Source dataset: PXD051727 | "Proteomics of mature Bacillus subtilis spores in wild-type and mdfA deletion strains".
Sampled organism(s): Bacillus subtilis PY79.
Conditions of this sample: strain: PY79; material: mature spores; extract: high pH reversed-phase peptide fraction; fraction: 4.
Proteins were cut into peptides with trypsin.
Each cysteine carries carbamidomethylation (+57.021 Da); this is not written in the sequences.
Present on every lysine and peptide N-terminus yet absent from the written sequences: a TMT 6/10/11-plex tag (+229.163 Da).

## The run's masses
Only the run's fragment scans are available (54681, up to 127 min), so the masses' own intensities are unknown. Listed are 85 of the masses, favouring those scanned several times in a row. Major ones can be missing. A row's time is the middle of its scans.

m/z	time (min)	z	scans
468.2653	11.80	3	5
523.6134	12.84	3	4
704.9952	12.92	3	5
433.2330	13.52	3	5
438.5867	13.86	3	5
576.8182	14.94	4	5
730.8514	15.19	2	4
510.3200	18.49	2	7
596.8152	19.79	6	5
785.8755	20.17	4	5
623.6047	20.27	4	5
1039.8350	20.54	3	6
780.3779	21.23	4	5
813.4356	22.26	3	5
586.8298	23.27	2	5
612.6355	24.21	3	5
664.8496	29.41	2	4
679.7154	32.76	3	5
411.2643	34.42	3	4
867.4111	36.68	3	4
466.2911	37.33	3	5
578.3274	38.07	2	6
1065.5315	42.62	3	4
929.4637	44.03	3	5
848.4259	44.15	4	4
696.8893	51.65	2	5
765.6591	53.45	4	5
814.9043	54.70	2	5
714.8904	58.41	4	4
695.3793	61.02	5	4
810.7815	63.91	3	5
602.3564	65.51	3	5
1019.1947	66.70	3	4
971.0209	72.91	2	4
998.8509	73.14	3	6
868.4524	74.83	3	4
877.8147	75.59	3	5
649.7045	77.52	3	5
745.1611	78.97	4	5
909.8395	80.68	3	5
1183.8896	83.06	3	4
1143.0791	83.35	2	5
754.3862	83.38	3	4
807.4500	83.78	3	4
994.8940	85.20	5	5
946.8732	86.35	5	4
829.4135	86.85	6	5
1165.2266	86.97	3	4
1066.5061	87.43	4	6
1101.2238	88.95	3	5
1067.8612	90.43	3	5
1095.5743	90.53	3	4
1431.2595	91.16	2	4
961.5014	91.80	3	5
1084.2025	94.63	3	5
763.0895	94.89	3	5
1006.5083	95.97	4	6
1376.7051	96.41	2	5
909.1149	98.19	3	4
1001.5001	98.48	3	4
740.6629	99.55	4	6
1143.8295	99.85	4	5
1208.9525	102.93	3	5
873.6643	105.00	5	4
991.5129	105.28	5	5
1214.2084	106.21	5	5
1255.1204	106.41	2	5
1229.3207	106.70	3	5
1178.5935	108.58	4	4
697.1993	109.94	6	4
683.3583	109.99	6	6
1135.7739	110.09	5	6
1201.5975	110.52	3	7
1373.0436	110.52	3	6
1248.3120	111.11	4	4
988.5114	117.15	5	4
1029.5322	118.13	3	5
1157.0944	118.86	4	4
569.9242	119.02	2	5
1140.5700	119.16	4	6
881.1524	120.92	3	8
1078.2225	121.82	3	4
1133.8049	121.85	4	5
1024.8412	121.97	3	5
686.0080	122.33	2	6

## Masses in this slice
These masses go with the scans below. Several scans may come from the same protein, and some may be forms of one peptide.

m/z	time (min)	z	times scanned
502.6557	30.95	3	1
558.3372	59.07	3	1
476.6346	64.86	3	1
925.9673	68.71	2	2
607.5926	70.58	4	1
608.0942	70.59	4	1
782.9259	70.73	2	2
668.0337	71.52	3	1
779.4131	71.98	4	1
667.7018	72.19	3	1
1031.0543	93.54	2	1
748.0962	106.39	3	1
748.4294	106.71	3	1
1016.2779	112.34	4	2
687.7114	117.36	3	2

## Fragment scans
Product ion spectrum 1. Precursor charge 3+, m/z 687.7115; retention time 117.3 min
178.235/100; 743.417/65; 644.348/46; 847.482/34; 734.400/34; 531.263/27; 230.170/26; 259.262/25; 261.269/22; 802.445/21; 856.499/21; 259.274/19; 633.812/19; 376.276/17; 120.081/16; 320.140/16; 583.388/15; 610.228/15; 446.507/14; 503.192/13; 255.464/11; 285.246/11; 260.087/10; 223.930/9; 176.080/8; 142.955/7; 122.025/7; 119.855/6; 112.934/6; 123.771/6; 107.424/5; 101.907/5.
Annotation: 734.40 y7 | 847.48 y8 | 531.26 b3 | 644.35 b4 | 743.42 b5 | 856.50 b6 | 260.09 internal SGD | 120.08 imm(F) | 230.17 cleaved tag
Potential peptides:
- DADLVISGDVLFQGGIGR | 0.90
Protein: Probable metallo-hydrolase YqgX (yqgX, P54501)

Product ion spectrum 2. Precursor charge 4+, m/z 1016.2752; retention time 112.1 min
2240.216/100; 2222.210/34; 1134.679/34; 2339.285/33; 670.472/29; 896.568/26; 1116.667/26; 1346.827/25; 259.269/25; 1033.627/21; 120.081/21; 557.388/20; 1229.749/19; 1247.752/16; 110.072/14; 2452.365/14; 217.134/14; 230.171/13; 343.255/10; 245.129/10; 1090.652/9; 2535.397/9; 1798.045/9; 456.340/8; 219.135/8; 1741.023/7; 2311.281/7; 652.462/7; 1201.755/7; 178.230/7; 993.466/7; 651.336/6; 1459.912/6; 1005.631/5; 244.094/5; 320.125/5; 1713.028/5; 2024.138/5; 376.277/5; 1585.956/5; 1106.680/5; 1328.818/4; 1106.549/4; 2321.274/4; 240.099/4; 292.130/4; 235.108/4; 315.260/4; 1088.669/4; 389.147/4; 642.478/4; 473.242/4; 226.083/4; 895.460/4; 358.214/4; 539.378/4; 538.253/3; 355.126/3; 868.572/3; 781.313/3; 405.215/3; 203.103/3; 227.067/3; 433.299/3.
Annotation: 219.14 y2 | 538.25 y5 | 651.34 y6 | 895.46 y8 | 343.26 b1 | 456.34 b2 | 557.39 b3 | 670.47 b4 | 896.57 b6 | 1033.63 b7 | 1134.68 b8 | 1247.75 b9 | 1346.83 b10 | 1459.91 b11 | 1741.02 b14 | 1798.05 b15 | 2024.14 b17 | 2240.22 b19 | 2339.29 b20 | 2452.37 b21 | 405.22 y4-18 | 539.38 b3-18 | 652.46 b4-18 | 1116.67 b8-18 | 1229.75 b9-18 | 1328.82 b10-18 | 1585.96 b13-18 | 2222.21 b19-18 | 2321.27 b20-18 | 2535.40 b22-18 | 315.26 a1 | 642.48 a4 | 868.57 a6 | 1005.63 a7 | 1106.68 a8 | 1713.03 a14 | 2311.28 a20 | 217.13 internal PF-28 | 235.11 internal FS | 244.09 internal QD | 245.13 internal PF | 292.13 internal GFS | 320.13 internal N[Deamidated]GF | 358.21 internal PFL | 473.24 internal PFLN[Deamidated] | 110.07 imm(H) | 120.08 imm(F) | 230.17 cleaved tag
Potential peptides:
- LLTLPEHTLVLSGHGPETN[Deamidated]VLTEQDQNPFLN[Deamidated]GFSL | 0.80
- LLTLPEHTLVLSGHGPETNVLTEQDQN[Deamidated]PFLN[Deamidated]GFSL | 0.10
The doubt is over which residue is modified.
Protein: a variant or close relative of Probable metallo-hydrolase YqgX (yqgX, P54501)

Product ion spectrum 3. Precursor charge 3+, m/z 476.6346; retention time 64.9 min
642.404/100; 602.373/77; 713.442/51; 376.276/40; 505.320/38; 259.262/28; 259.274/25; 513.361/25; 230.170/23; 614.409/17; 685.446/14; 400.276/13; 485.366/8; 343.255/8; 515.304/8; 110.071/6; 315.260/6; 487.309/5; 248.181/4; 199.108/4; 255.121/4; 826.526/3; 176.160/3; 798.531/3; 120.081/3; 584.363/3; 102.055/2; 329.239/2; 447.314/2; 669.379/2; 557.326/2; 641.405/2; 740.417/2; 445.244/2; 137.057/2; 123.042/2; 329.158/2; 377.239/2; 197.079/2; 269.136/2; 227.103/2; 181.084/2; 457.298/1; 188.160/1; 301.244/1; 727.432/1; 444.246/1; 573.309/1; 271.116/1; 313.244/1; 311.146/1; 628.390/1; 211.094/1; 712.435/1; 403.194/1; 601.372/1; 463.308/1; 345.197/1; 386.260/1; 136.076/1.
Annotation: 376.28 y1 | 505.32 y2 | 602.37 y3 | 343.26 b1 | 400.28 b2 | 513.36 b3 | 642.40 b4 | 713.44 b5 | 826.53 b6 | 487.31 y2-18 | 584.36 y3-18 | 315.26 a1 | 485.37 a3 | 614.41 a4 | 685.45 a5 | 798.53 a6 | 199.11 internal PE-28 | 227.10 internal PE | 102.06 imm(E) | 230.17 cleaved tag
Potential peptides:
- IGLEALPEK | 0.99
Protein: Probable cell division protein WhiA (whiA, O06975)

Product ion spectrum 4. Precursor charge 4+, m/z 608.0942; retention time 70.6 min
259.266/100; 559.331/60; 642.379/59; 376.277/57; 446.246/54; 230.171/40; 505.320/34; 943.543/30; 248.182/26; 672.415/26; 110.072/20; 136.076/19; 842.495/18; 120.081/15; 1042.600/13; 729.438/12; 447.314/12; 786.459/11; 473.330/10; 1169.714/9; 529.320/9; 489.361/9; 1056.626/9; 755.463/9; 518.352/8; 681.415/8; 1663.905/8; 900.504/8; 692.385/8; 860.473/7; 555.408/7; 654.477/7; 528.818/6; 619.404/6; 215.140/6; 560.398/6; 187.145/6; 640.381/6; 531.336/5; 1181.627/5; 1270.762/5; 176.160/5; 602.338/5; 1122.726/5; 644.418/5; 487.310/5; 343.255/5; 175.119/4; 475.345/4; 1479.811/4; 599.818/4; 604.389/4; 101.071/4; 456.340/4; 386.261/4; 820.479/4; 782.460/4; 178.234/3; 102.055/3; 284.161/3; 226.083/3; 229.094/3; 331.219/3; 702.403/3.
Annotation: 376.28 y1 | 505.32 y2 | 642.38 y3 | 755.46 y4 | 842.50 y5 | 943.54 y6 | 1056.63 y7 | 528.82 y7(2+) | 1169.71 y8 | 1270.76 y9 | 331.22 b1 | 446.25 b2 | 559.33 b3 | 672.42 b4 | 729.44 b5 | 786.46 b6 | 900.50 b7 | 487.31 y2-18 | 531.34 a3 | 644.42 a4 | 187.15 internal TL-28 | 215.14 internal TL | 229.09 internal GGN | 101.07 imm(Q) | 102.06 imm(E) | 110.07 imm(H) | 230.17 cleaved tag | 529.32 y7(2+) M+1
Potential peptides:
- TDLIGGNQETLLTSIHEK isolated at M+2 | 0.98
Protein: Probable metallo-hydrolase YqgX (yqgX, P54501)

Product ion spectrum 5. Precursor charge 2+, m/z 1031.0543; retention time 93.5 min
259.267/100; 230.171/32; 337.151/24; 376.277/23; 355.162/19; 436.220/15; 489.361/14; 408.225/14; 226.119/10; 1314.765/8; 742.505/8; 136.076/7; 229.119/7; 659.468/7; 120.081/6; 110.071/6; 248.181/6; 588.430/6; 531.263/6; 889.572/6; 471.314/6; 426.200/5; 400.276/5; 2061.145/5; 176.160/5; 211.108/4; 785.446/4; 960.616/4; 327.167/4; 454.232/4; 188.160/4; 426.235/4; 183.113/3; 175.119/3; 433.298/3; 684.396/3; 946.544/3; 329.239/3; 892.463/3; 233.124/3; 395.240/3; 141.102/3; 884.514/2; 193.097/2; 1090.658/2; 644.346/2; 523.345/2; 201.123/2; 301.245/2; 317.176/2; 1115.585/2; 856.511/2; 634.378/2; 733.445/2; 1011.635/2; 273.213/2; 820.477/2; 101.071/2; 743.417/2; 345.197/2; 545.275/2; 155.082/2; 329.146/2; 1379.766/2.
The same neutral mass as scan 1, at another charge, but 24 min earlier. Shared peaks include that scan's b3, b4, b5 and b6.
Annotation: 175.12 y1 | 946.54 y9 | 345.20 b1 | 531.26 b3 | 644.35 b4 | 743.42 b5 | 856.51 b6 | 1115.59 b9 | 101.07 imm(Q) | 120.08 imm(F) | 230.17 cleaved tag
Potential peptides:
- DADLVISGDVLFQGGIGR | 0.65
Protein: Probable metallo-hydrolase YqgX (yqgX, P54501), if the peptide is right

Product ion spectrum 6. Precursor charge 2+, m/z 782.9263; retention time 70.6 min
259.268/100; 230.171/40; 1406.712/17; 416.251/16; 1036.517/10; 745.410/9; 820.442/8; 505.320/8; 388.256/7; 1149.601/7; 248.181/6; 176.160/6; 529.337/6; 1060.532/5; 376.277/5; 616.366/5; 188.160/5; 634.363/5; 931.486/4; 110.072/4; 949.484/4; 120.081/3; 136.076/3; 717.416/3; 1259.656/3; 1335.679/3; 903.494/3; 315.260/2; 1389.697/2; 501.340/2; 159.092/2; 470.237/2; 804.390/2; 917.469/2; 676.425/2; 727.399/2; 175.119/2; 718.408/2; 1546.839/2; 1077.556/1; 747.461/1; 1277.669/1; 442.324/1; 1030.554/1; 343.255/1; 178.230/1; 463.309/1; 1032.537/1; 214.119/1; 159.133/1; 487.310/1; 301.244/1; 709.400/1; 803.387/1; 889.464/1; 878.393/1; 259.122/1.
Annotation: 505.32 y2 | 634.36 y3 | 820.44 y4 | 949.48 y5 | 1036.52 y6 | 1149.60 y7 | 416.25 b1 | 529.34 b2 | 616.37 b3 | 745.41 b4 | 931.49 b5 | 1060.53 b6 | 709.40 b7(2+) | 487.31 y2-18 | 727.40 b4-18 | 388.26 a1 | 501.34 a2 | 717.42 a4 | 903.49 a5 | 1032.54 a6 | 159.09 imm(W) | 230.17 cleaved tag
Potential peptides:
- WISEWEKE | 0.99
Protein: tRNA (guanine-N(1)-)-methyltransferase (trmD, O31741)

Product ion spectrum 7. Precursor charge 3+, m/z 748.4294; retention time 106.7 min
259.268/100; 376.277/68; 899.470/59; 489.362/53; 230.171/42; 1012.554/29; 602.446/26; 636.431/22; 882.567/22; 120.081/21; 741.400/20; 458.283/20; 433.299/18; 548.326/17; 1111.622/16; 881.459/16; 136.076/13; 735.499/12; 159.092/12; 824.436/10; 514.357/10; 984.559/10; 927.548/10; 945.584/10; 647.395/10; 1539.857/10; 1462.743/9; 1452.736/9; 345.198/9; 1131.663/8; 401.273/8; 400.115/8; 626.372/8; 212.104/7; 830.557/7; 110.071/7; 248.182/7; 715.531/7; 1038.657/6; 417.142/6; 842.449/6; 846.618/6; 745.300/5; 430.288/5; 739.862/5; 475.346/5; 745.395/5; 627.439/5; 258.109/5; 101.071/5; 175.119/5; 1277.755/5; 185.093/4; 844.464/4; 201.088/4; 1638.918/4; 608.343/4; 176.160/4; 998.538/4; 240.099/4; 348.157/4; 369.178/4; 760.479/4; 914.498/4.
Annotation: 376.28 y1 | 489.36 y2 | 602.45 y3 | 715.53 y4 | 830.56 y5 | 945.58 y6 | 1131.66 y7 | 345.20 b1 | 458.28 b2 | 626.37 b4 | 741.40 b5 | 842.45 b6 | 899.47 b7 | 1012.55 b8 | 1111.62 b9 | 824.44 b6-18 | 881.46 b7-18 | 430.29 a2 | 984.56 a8 | 417.14 internal WDD | 159.09 imm(W) | 230.17 cleaved tag
Potential peptides:
- DIPADTGIVWDDILLK isolated at M+1 | 0.99
Protein: Spore coat polysaccharide biosynthesis protein SpsE (spsE, P39625)

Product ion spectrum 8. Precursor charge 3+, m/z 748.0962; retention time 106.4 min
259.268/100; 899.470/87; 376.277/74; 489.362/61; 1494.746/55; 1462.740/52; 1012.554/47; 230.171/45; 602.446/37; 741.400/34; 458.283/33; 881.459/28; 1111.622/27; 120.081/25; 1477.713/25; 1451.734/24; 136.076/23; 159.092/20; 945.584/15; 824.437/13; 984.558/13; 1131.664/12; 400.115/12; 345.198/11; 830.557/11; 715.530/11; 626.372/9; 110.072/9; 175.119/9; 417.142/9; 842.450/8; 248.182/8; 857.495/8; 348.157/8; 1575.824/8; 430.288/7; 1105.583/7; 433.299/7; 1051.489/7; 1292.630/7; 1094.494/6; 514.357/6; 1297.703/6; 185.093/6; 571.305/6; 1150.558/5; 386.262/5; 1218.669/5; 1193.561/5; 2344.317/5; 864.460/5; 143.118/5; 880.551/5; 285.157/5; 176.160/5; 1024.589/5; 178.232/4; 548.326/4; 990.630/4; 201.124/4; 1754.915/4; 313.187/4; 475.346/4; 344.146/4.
Annotation: 376.28 y1 | 489.36 y2 | 602.45 y3 | 715.53 y4 | 830.56 y5 | 945.58 y6 | 1131.66 y7 | 345.20 b1 | 458.28 b2 | 626.37 b4 | 741.40 b5 | 842.45 b6 | 899.47 b7 | 1012.55 b8 | 1111.62 b9 | 1297.70 b10 | 824.44 b6-18 | 881.46 b7-18 | 430.29 a2 | 984.56 a8 | 344.15 internal DDI | 417.14 internal WDD | 159.09 imm(W) | 230.17 cleaved tag
Potential peptides:
- DIPADTGIVWDDILLK | 0.99
Protein: Spore coat polysaccharide biosynthesis protein SpsE (spsE, P39625)

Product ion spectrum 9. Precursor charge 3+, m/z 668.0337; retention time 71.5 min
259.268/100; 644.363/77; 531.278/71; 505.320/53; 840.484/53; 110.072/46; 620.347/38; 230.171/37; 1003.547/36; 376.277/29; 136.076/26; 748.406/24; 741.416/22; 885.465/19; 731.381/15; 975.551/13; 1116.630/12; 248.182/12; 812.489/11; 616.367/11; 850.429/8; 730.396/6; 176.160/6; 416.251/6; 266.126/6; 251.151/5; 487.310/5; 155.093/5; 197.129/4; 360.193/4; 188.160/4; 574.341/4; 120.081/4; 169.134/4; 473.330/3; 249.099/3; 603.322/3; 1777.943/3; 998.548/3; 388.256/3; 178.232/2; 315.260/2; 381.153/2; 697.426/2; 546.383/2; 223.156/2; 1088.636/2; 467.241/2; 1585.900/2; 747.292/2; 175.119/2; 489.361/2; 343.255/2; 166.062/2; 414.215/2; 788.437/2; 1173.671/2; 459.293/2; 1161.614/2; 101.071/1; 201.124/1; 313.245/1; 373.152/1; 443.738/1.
Annotation: 376.28 y1 | 505.32 y2 | 620.35 y3 | 748.41 y4 | 885.47 y5 | 998.55 y6 | 1161.61 y7 | 416.25 b1 | 531.28 b2 | 644.36 b3 | 741.42 b4 | 840.48 b5 | 1003.55 b6 | 1116.63 b7 | 487.31 y2-18 | 603.32 y3-17 | 730.40 y4-18 | 731.38 y4-17 | 388.26 a1 | 616.37 a3 | 812.49 a5 | 975.55 a6 | 1088.64 a7 | 169.13 internal PV-28 | 197.13 internal PV | 223.16 internal LH-28 | 251.15 internal LH | 266.13 internal HQ | 360.19 internal PVY | 381.15 internal HQN[Deamidated] | 414.22 internal YLH | 101.07 imm(Q) | 110.07 imm(H) | 136.08 imm(Y) | 230.17 cleaved tag
Potential peptides:
- WDIPVYLHQN[Deamidated]EK isolated at M+1 | 0.90
Protein: Probable metallo-hydrolase YqgX (yqgX, P54501)

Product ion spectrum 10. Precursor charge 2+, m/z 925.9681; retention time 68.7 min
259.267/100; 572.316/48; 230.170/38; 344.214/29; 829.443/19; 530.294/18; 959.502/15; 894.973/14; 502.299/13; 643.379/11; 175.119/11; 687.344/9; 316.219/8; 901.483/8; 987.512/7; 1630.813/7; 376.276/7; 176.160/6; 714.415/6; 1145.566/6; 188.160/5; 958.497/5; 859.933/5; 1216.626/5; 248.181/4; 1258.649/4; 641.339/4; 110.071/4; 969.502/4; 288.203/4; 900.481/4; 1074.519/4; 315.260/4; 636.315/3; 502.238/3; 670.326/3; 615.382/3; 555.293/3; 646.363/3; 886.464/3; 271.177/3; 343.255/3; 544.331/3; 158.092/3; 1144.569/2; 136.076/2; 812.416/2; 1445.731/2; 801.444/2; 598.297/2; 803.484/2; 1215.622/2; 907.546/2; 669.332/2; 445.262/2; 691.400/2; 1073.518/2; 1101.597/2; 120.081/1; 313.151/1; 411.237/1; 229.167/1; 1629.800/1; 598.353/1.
Annotation: 175.12 y1 | 288.20 y2 | 636.32 y6 | 344.21 b1 | 530.29 b2 | 643.38 b3 | 714.42 b4 | 829.44 b5 | 900.48 b6 | 987.51 b7 | 1215.62 b9 | 158.09 y1-17 | 271.18 y2-17 | 572.32 y6-64 | 687.34 y7-64 | 958.50 y10-64 | 1073.52 y11-64 | 1144.57 y12-64 | 812.42 b5-17 | 969.50 b7-18 | 316.22 a1 | 502.30 a2 | 615.38 a3 | 801.44 a5 | 230.17 cleaved tag
Potential peptides:
- NWLADASLN[Deamidated]GSGM[Oxidation]LR | 0.90
Protein: Probable metallo-hydrolase YqgX (yqgX, P54501)

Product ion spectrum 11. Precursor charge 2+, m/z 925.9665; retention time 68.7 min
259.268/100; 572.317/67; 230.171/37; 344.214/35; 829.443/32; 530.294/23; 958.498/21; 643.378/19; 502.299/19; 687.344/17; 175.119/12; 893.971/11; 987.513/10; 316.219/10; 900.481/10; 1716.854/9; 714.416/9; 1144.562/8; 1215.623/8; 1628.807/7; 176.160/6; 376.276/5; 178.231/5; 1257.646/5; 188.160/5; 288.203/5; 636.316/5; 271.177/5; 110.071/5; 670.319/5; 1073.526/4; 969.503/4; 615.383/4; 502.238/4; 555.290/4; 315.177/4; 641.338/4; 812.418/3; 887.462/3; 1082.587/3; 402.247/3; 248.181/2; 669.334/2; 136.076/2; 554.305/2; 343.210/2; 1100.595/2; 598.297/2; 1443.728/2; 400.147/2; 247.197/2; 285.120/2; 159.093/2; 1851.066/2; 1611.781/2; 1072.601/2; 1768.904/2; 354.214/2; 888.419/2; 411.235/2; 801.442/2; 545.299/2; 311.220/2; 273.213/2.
The same precursor as scan 10 and at about the same time. The peaks in common include that scan's b4, b5, b6, b7, b9, y1, y2 and y6.
Annotation: 175.12 y1 | 288.20 y2 | 636.32 y6 | 344.21 b1 | 530.29 b2 | 643.38 b3 | 714.42 b4 | 829.44 b5 | 900.48 b6 | 987.51 b7 | 1100.60 b8 | 1215.62 b9 | 271.18 y2-17 | 572.32 y6-64 | 687.34 y7-64 | 887.46 y9-64 | 958.50 y10-64 | 1073.53 y11-64 | 1144.56 y12-64 | 1257.65 y13-64 | 1443.73 y14-64 | 812.42 b5-17 | 969.50 b7-18 | 1082.59 b8-18 | 316.22 a1 | 502.30 a2 | 615.38 a3 | 801.44 a5 | 1072.60 a8 | 893.97 parent-64(2+) | 159.09 imm(W) | 230.17 cleaved tag
Potential peptides:
- NWLADASLN[Deamidated]GSGM[Oxidation]LR | 0.99
Protein: Probable metallo-hydrolase YqgX (yqgX, P54501)

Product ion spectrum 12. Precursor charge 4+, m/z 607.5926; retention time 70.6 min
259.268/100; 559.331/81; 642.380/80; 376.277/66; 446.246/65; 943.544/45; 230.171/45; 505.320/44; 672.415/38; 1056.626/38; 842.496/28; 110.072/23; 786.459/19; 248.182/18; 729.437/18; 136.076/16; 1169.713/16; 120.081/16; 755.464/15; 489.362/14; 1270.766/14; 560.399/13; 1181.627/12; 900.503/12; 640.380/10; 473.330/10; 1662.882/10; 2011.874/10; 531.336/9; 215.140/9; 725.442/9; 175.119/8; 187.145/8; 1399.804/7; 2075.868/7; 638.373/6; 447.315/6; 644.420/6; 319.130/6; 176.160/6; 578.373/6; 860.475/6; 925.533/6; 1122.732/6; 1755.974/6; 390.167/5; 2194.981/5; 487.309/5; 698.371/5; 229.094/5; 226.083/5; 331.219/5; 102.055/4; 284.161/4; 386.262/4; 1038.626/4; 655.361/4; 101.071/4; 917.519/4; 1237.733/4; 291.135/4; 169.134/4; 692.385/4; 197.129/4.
Annotation: 376.28 y1 | 505.32 y2 | 642.38 y3 | 755.46 y4 | 842.50 y5 | 943.54 y6 | 1056.63 y7 | 1169.71 y8 | 1270.77 y9 | 1399.80 y10 | 331.22 b1 | 446.25 b2 | 559.33 b3 | 672.42 b4 | 729.44 b5 | 786.46 b6 | 900.50 b7 | 487.31 y2-18 | 925.53 y6-18 | 1038.63 y7-18 | 531.34 a3 | 644.42 a4 | 187.15 internal TL-28 | 197.13 internal TL-18 | 215.14 internal TL | 229.09 internal GGN | 101.07 imm(Q) | 102.06 imm(E) | 110.07 imm(H) | 230.17 cleaved tag
Potential peptides:
- TDLIGGNQETLLTSIHEK | 0.99
Protein: Probable metallo-hydrolase YqgX (yqgX, P54501)

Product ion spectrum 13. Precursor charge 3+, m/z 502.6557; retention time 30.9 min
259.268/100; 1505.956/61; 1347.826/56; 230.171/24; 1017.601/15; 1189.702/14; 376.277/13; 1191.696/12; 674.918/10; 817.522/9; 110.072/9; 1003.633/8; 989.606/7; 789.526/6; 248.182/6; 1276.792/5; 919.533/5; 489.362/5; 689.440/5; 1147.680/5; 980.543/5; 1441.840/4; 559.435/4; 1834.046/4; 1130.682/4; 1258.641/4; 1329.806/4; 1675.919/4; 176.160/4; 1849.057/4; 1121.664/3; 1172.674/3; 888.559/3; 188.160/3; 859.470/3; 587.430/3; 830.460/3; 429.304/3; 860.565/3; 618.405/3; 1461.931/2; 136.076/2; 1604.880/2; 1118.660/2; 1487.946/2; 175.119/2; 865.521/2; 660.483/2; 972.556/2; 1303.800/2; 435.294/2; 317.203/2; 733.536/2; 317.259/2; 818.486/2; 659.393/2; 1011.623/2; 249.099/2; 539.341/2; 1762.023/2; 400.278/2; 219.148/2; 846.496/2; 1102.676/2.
Annotation: 376.28 y1 | 489.36 y2 | 618.41 y3 | 689.44 y4 | 818.49 y5 | 919.53 y6 | 587.43 b1 | 817.52 b3 | 888.56 b4 | 1017.60 b5 | 1130.68 b6 | 559.44 a1 | 660.48 a2 | 789.53 a3 | 860.57 a4 | 989.61 a5 | 1505.96 parent | 230.17 cleaved tag
Potential peptides:
- KTEAELK | 0.99
Protein: Spore coat polysaccharide biosynthesis protein SpsE (spsE, P39625) (or a close relative)

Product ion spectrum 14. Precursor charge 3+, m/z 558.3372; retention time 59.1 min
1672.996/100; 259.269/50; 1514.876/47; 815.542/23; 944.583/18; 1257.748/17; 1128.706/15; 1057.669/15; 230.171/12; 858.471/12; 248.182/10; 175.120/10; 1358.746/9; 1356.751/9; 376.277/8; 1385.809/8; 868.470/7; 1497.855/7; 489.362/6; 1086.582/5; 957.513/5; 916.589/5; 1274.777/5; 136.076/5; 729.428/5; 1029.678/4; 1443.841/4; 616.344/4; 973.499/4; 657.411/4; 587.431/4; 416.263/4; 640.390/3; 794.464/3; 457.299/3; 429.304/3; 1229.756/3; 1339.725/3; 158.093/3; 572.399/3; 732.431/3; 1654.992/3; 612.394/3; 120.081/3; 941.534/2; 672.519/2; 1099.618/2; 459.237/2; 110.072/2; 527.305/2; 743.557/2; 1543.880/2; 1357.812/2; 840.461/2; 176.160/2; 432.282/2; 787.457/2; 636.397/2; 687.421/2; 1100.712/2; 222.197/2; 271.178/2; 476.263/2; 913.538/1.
Annotation: 175.12 y1 | 416.26 y3 | 616.34 y5 | 729.43 y6 | 858.47 y7 | 973.50 y8 | 1086.58 y9 | 587.43 b1 | 815.54 b3 | 944.58 b4 | 1057.67 b5 | 1128.71 b6 | 1257.75 b7 | 1385.81 b8 | 158.09 y1-17 | 271.18 y2-17 | 840.46 y7-18 | 672.52 a2 | 916.59 a4 | 1029.68 a5 | 1100.71 a6 | 1229.76 a7 | 1357.81 a8 | 1673.00 parent | 230.17 cleaved tag
Potential peptides:
- KLDEIAEQLR | 0.99
Protein: Probable cell division protein WhiA (whiA, O06975)

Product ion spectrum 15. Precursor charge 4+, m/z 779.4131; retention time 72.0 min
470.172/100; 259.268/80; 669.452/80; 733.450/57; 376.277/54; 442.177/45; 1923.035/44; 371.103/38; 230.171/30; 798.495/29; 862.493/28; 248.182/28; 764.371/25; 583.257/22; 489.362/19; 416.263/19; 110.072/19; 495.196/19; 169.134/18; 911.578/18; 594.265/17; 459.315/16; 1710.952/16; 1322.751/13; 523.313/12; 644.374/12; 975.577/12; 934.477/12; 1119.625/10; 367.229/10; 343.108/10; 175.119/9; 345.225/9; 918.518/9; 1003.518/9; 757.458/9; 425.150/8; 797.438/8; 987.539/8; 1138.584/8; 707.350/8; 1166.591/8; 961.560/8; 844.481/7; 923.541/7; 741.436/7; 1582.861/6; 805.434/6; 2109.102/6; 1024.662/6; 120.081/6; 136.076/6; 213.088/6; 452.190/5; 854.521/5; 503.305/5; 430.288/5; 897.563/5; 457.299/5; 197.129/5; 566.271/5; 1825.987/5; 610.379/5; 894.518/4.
Annotation: 175.12 y1 | 345.23 y3 | 457.30 b2 | 797.44 b6 | 644.37 y9-18(2+) | 1582.86 y12-64 | 1003.52 b8-18 | 110.07 imm(H) | 120.08 imm(F) | 230.17 cleaved tag
Potential peptides:
- NLPGADHSFALNPDELKEM[Oxidation]VDGIR isolated at M+2 | 0.40
Protein: Spore coat polysaccharide biosynthesis protein SpsE (spsE, P39625), if the peptide is right

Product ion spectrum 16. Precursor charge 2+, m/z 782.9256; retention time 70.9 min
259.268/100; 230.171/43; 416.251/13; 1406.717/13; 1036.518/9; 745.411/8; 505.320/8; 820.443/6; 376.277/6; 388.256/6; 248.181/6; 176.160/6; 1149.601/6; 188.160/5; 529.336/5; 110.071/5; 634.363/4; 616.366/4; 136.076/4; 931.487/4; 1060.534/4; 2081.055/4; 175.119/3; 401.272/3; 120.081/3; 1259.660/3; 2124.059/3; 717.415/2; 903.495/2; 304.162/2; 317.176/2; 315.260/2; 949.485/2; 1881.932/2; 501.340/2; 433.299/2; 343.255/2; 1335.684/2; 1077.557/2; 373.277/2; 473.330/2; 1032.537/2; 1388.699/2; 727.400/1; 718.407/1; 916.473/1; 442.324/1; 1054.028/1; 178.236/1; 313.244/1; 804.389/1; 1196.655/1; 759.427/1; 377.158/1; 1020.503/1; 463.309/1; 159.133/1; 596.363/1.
Same precursor as scan 6 and at about the same time. Recurring here: scan 6's b5, b6, y2, y3, y4, y5, y6 and y7.
Annotation: 505.32 y2 | 634.36 y3 | 820.44 y4 | 949.49 y5 | 1036.52 y6 | 1149.60 y7 | 416.25 b1 | 529.34 b2 | 616.37 b3 | 745.41 b4 | 931.49 b5 | 1060.53 b6 | 727.40 b4-18 | 388.26 a1 | 501.34 a2 | 717.42 a4 | 903.50 a5 | 1032.54 a6 | 230.17 cleaved tag
Potential peptides:
- WISEWEKE | 0.99
Protein: tRNA (guanine-N(1)-)-methyltransferase (trmD, O31741)

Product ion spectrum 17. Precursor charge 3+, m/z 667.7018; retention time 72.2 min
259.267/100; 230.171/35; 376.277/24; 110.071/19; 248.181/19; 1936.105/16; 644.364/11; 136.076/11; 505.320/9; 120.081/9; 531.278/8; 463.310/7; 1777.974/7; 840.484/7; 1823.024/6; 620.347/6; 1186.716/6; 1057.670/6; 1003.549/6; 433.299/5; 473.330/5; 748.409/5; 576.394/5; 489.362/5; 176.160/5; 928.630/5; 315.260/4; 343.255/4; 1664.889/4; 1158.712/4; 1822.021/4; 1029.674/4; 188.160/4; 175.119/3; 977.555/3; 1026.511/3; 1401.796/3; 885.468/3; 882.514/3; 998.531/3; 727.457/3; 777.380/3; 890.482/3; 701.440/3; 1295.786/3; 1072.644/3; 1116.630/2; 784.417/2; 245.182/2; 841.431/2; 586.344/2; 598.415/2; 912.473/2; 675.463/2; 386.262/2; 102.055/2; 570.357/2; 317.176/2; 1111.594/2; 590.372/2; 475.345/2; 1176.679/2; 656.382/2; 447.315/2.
Annotation: 376.28 y1 | 505.32 y2 | 620.35 y3 | 748.41 y4 | 885.47 y5 | 531.28 b2 | 644.36 b3 | 840.48 b5 | 1003.55 b6 | 1116.63 b7 | 784.42 y11-18(2+) | 102.06 imm(E) | 110.07 imm(H) | 136.08 imm(Y) | 230.17 cleaved tag
Potential peptides:
- WDIPVYLHQN[Deamidated]EK | 0.98
Protein: Probable metallo-hydrolase YqgX (yqgX, P54501)

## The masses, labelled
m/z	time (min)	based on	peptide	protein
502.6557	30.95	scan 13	KTEAELK	spsE (or a close relative)
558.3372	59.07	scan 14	KLDEIAEQLR	whiA
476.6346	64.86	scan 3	IGLEALPEK	whiA
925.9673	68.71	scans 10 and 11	NWLADASLN[Deamidated]GSGM[Oxidation]LR	yqgX
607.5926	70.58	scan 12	TDLIGGNQETLLTSIHEK	yqgX
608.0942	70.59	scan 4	TDLIGGNQETLLTSIHEK isolated at M+2	yqgX
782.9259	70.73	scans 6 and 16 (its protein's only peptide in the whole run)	WISEWEKE	trmD (rests on one peptide)
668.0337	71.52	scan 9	WDIPVYLHQN[Deamidated]EK isolated at M+1	yqgX
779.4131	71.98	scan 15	NLPGADHSFALNPDELKEM[Oxidation]VDGIR isolated at M+2 (only a guess)	spsE, if the peptide is right
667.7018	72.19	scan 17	WDIPVYLHQN[Deamidated]EK	yqgX
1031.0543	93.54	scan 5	DADLVISGDVLFQGGIGR (uncertain)	yqgX, if the peptide is right
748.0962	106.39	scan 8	DIPADTGIVWDDILLK	spsE
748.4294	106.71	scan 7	DIPADTGIVWDDILLK isolated at M+1	spsE
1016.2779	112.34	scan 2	LLTLPEHTLVLSGHGPETN[Deamidated]VLTEQDQNPFLN[Deamidated]GFSL (site uncertain)	a variant or close relative of yqgX
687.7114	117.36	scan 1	DADLVISGDVLFQGGIGR	yqgX

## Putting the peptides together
- Scans 1, 2, 4, 9, 10, 11, 12 and 17: 5 peptides of Probable metallo-hydrolase YqgX (yqgX, P54501) or of its close relatives. Scan 5 may belong here too.
- Scans 3 and 14: 2 peptides of Probable cell division protein WhiA (whiA, O06975). These scans cover residues 252-260 and 299-308 of its 316 residues.
- Scans 7, 8 and 13: 2 peptides of Spore coat polysaccharide biosynthesis protein SpsE (spsE, P39625). These scans cover residues 266-272 and 352-367 of its 373 residues. 1 of the peptides could also come from a close relative. Scan 15 may belong here too.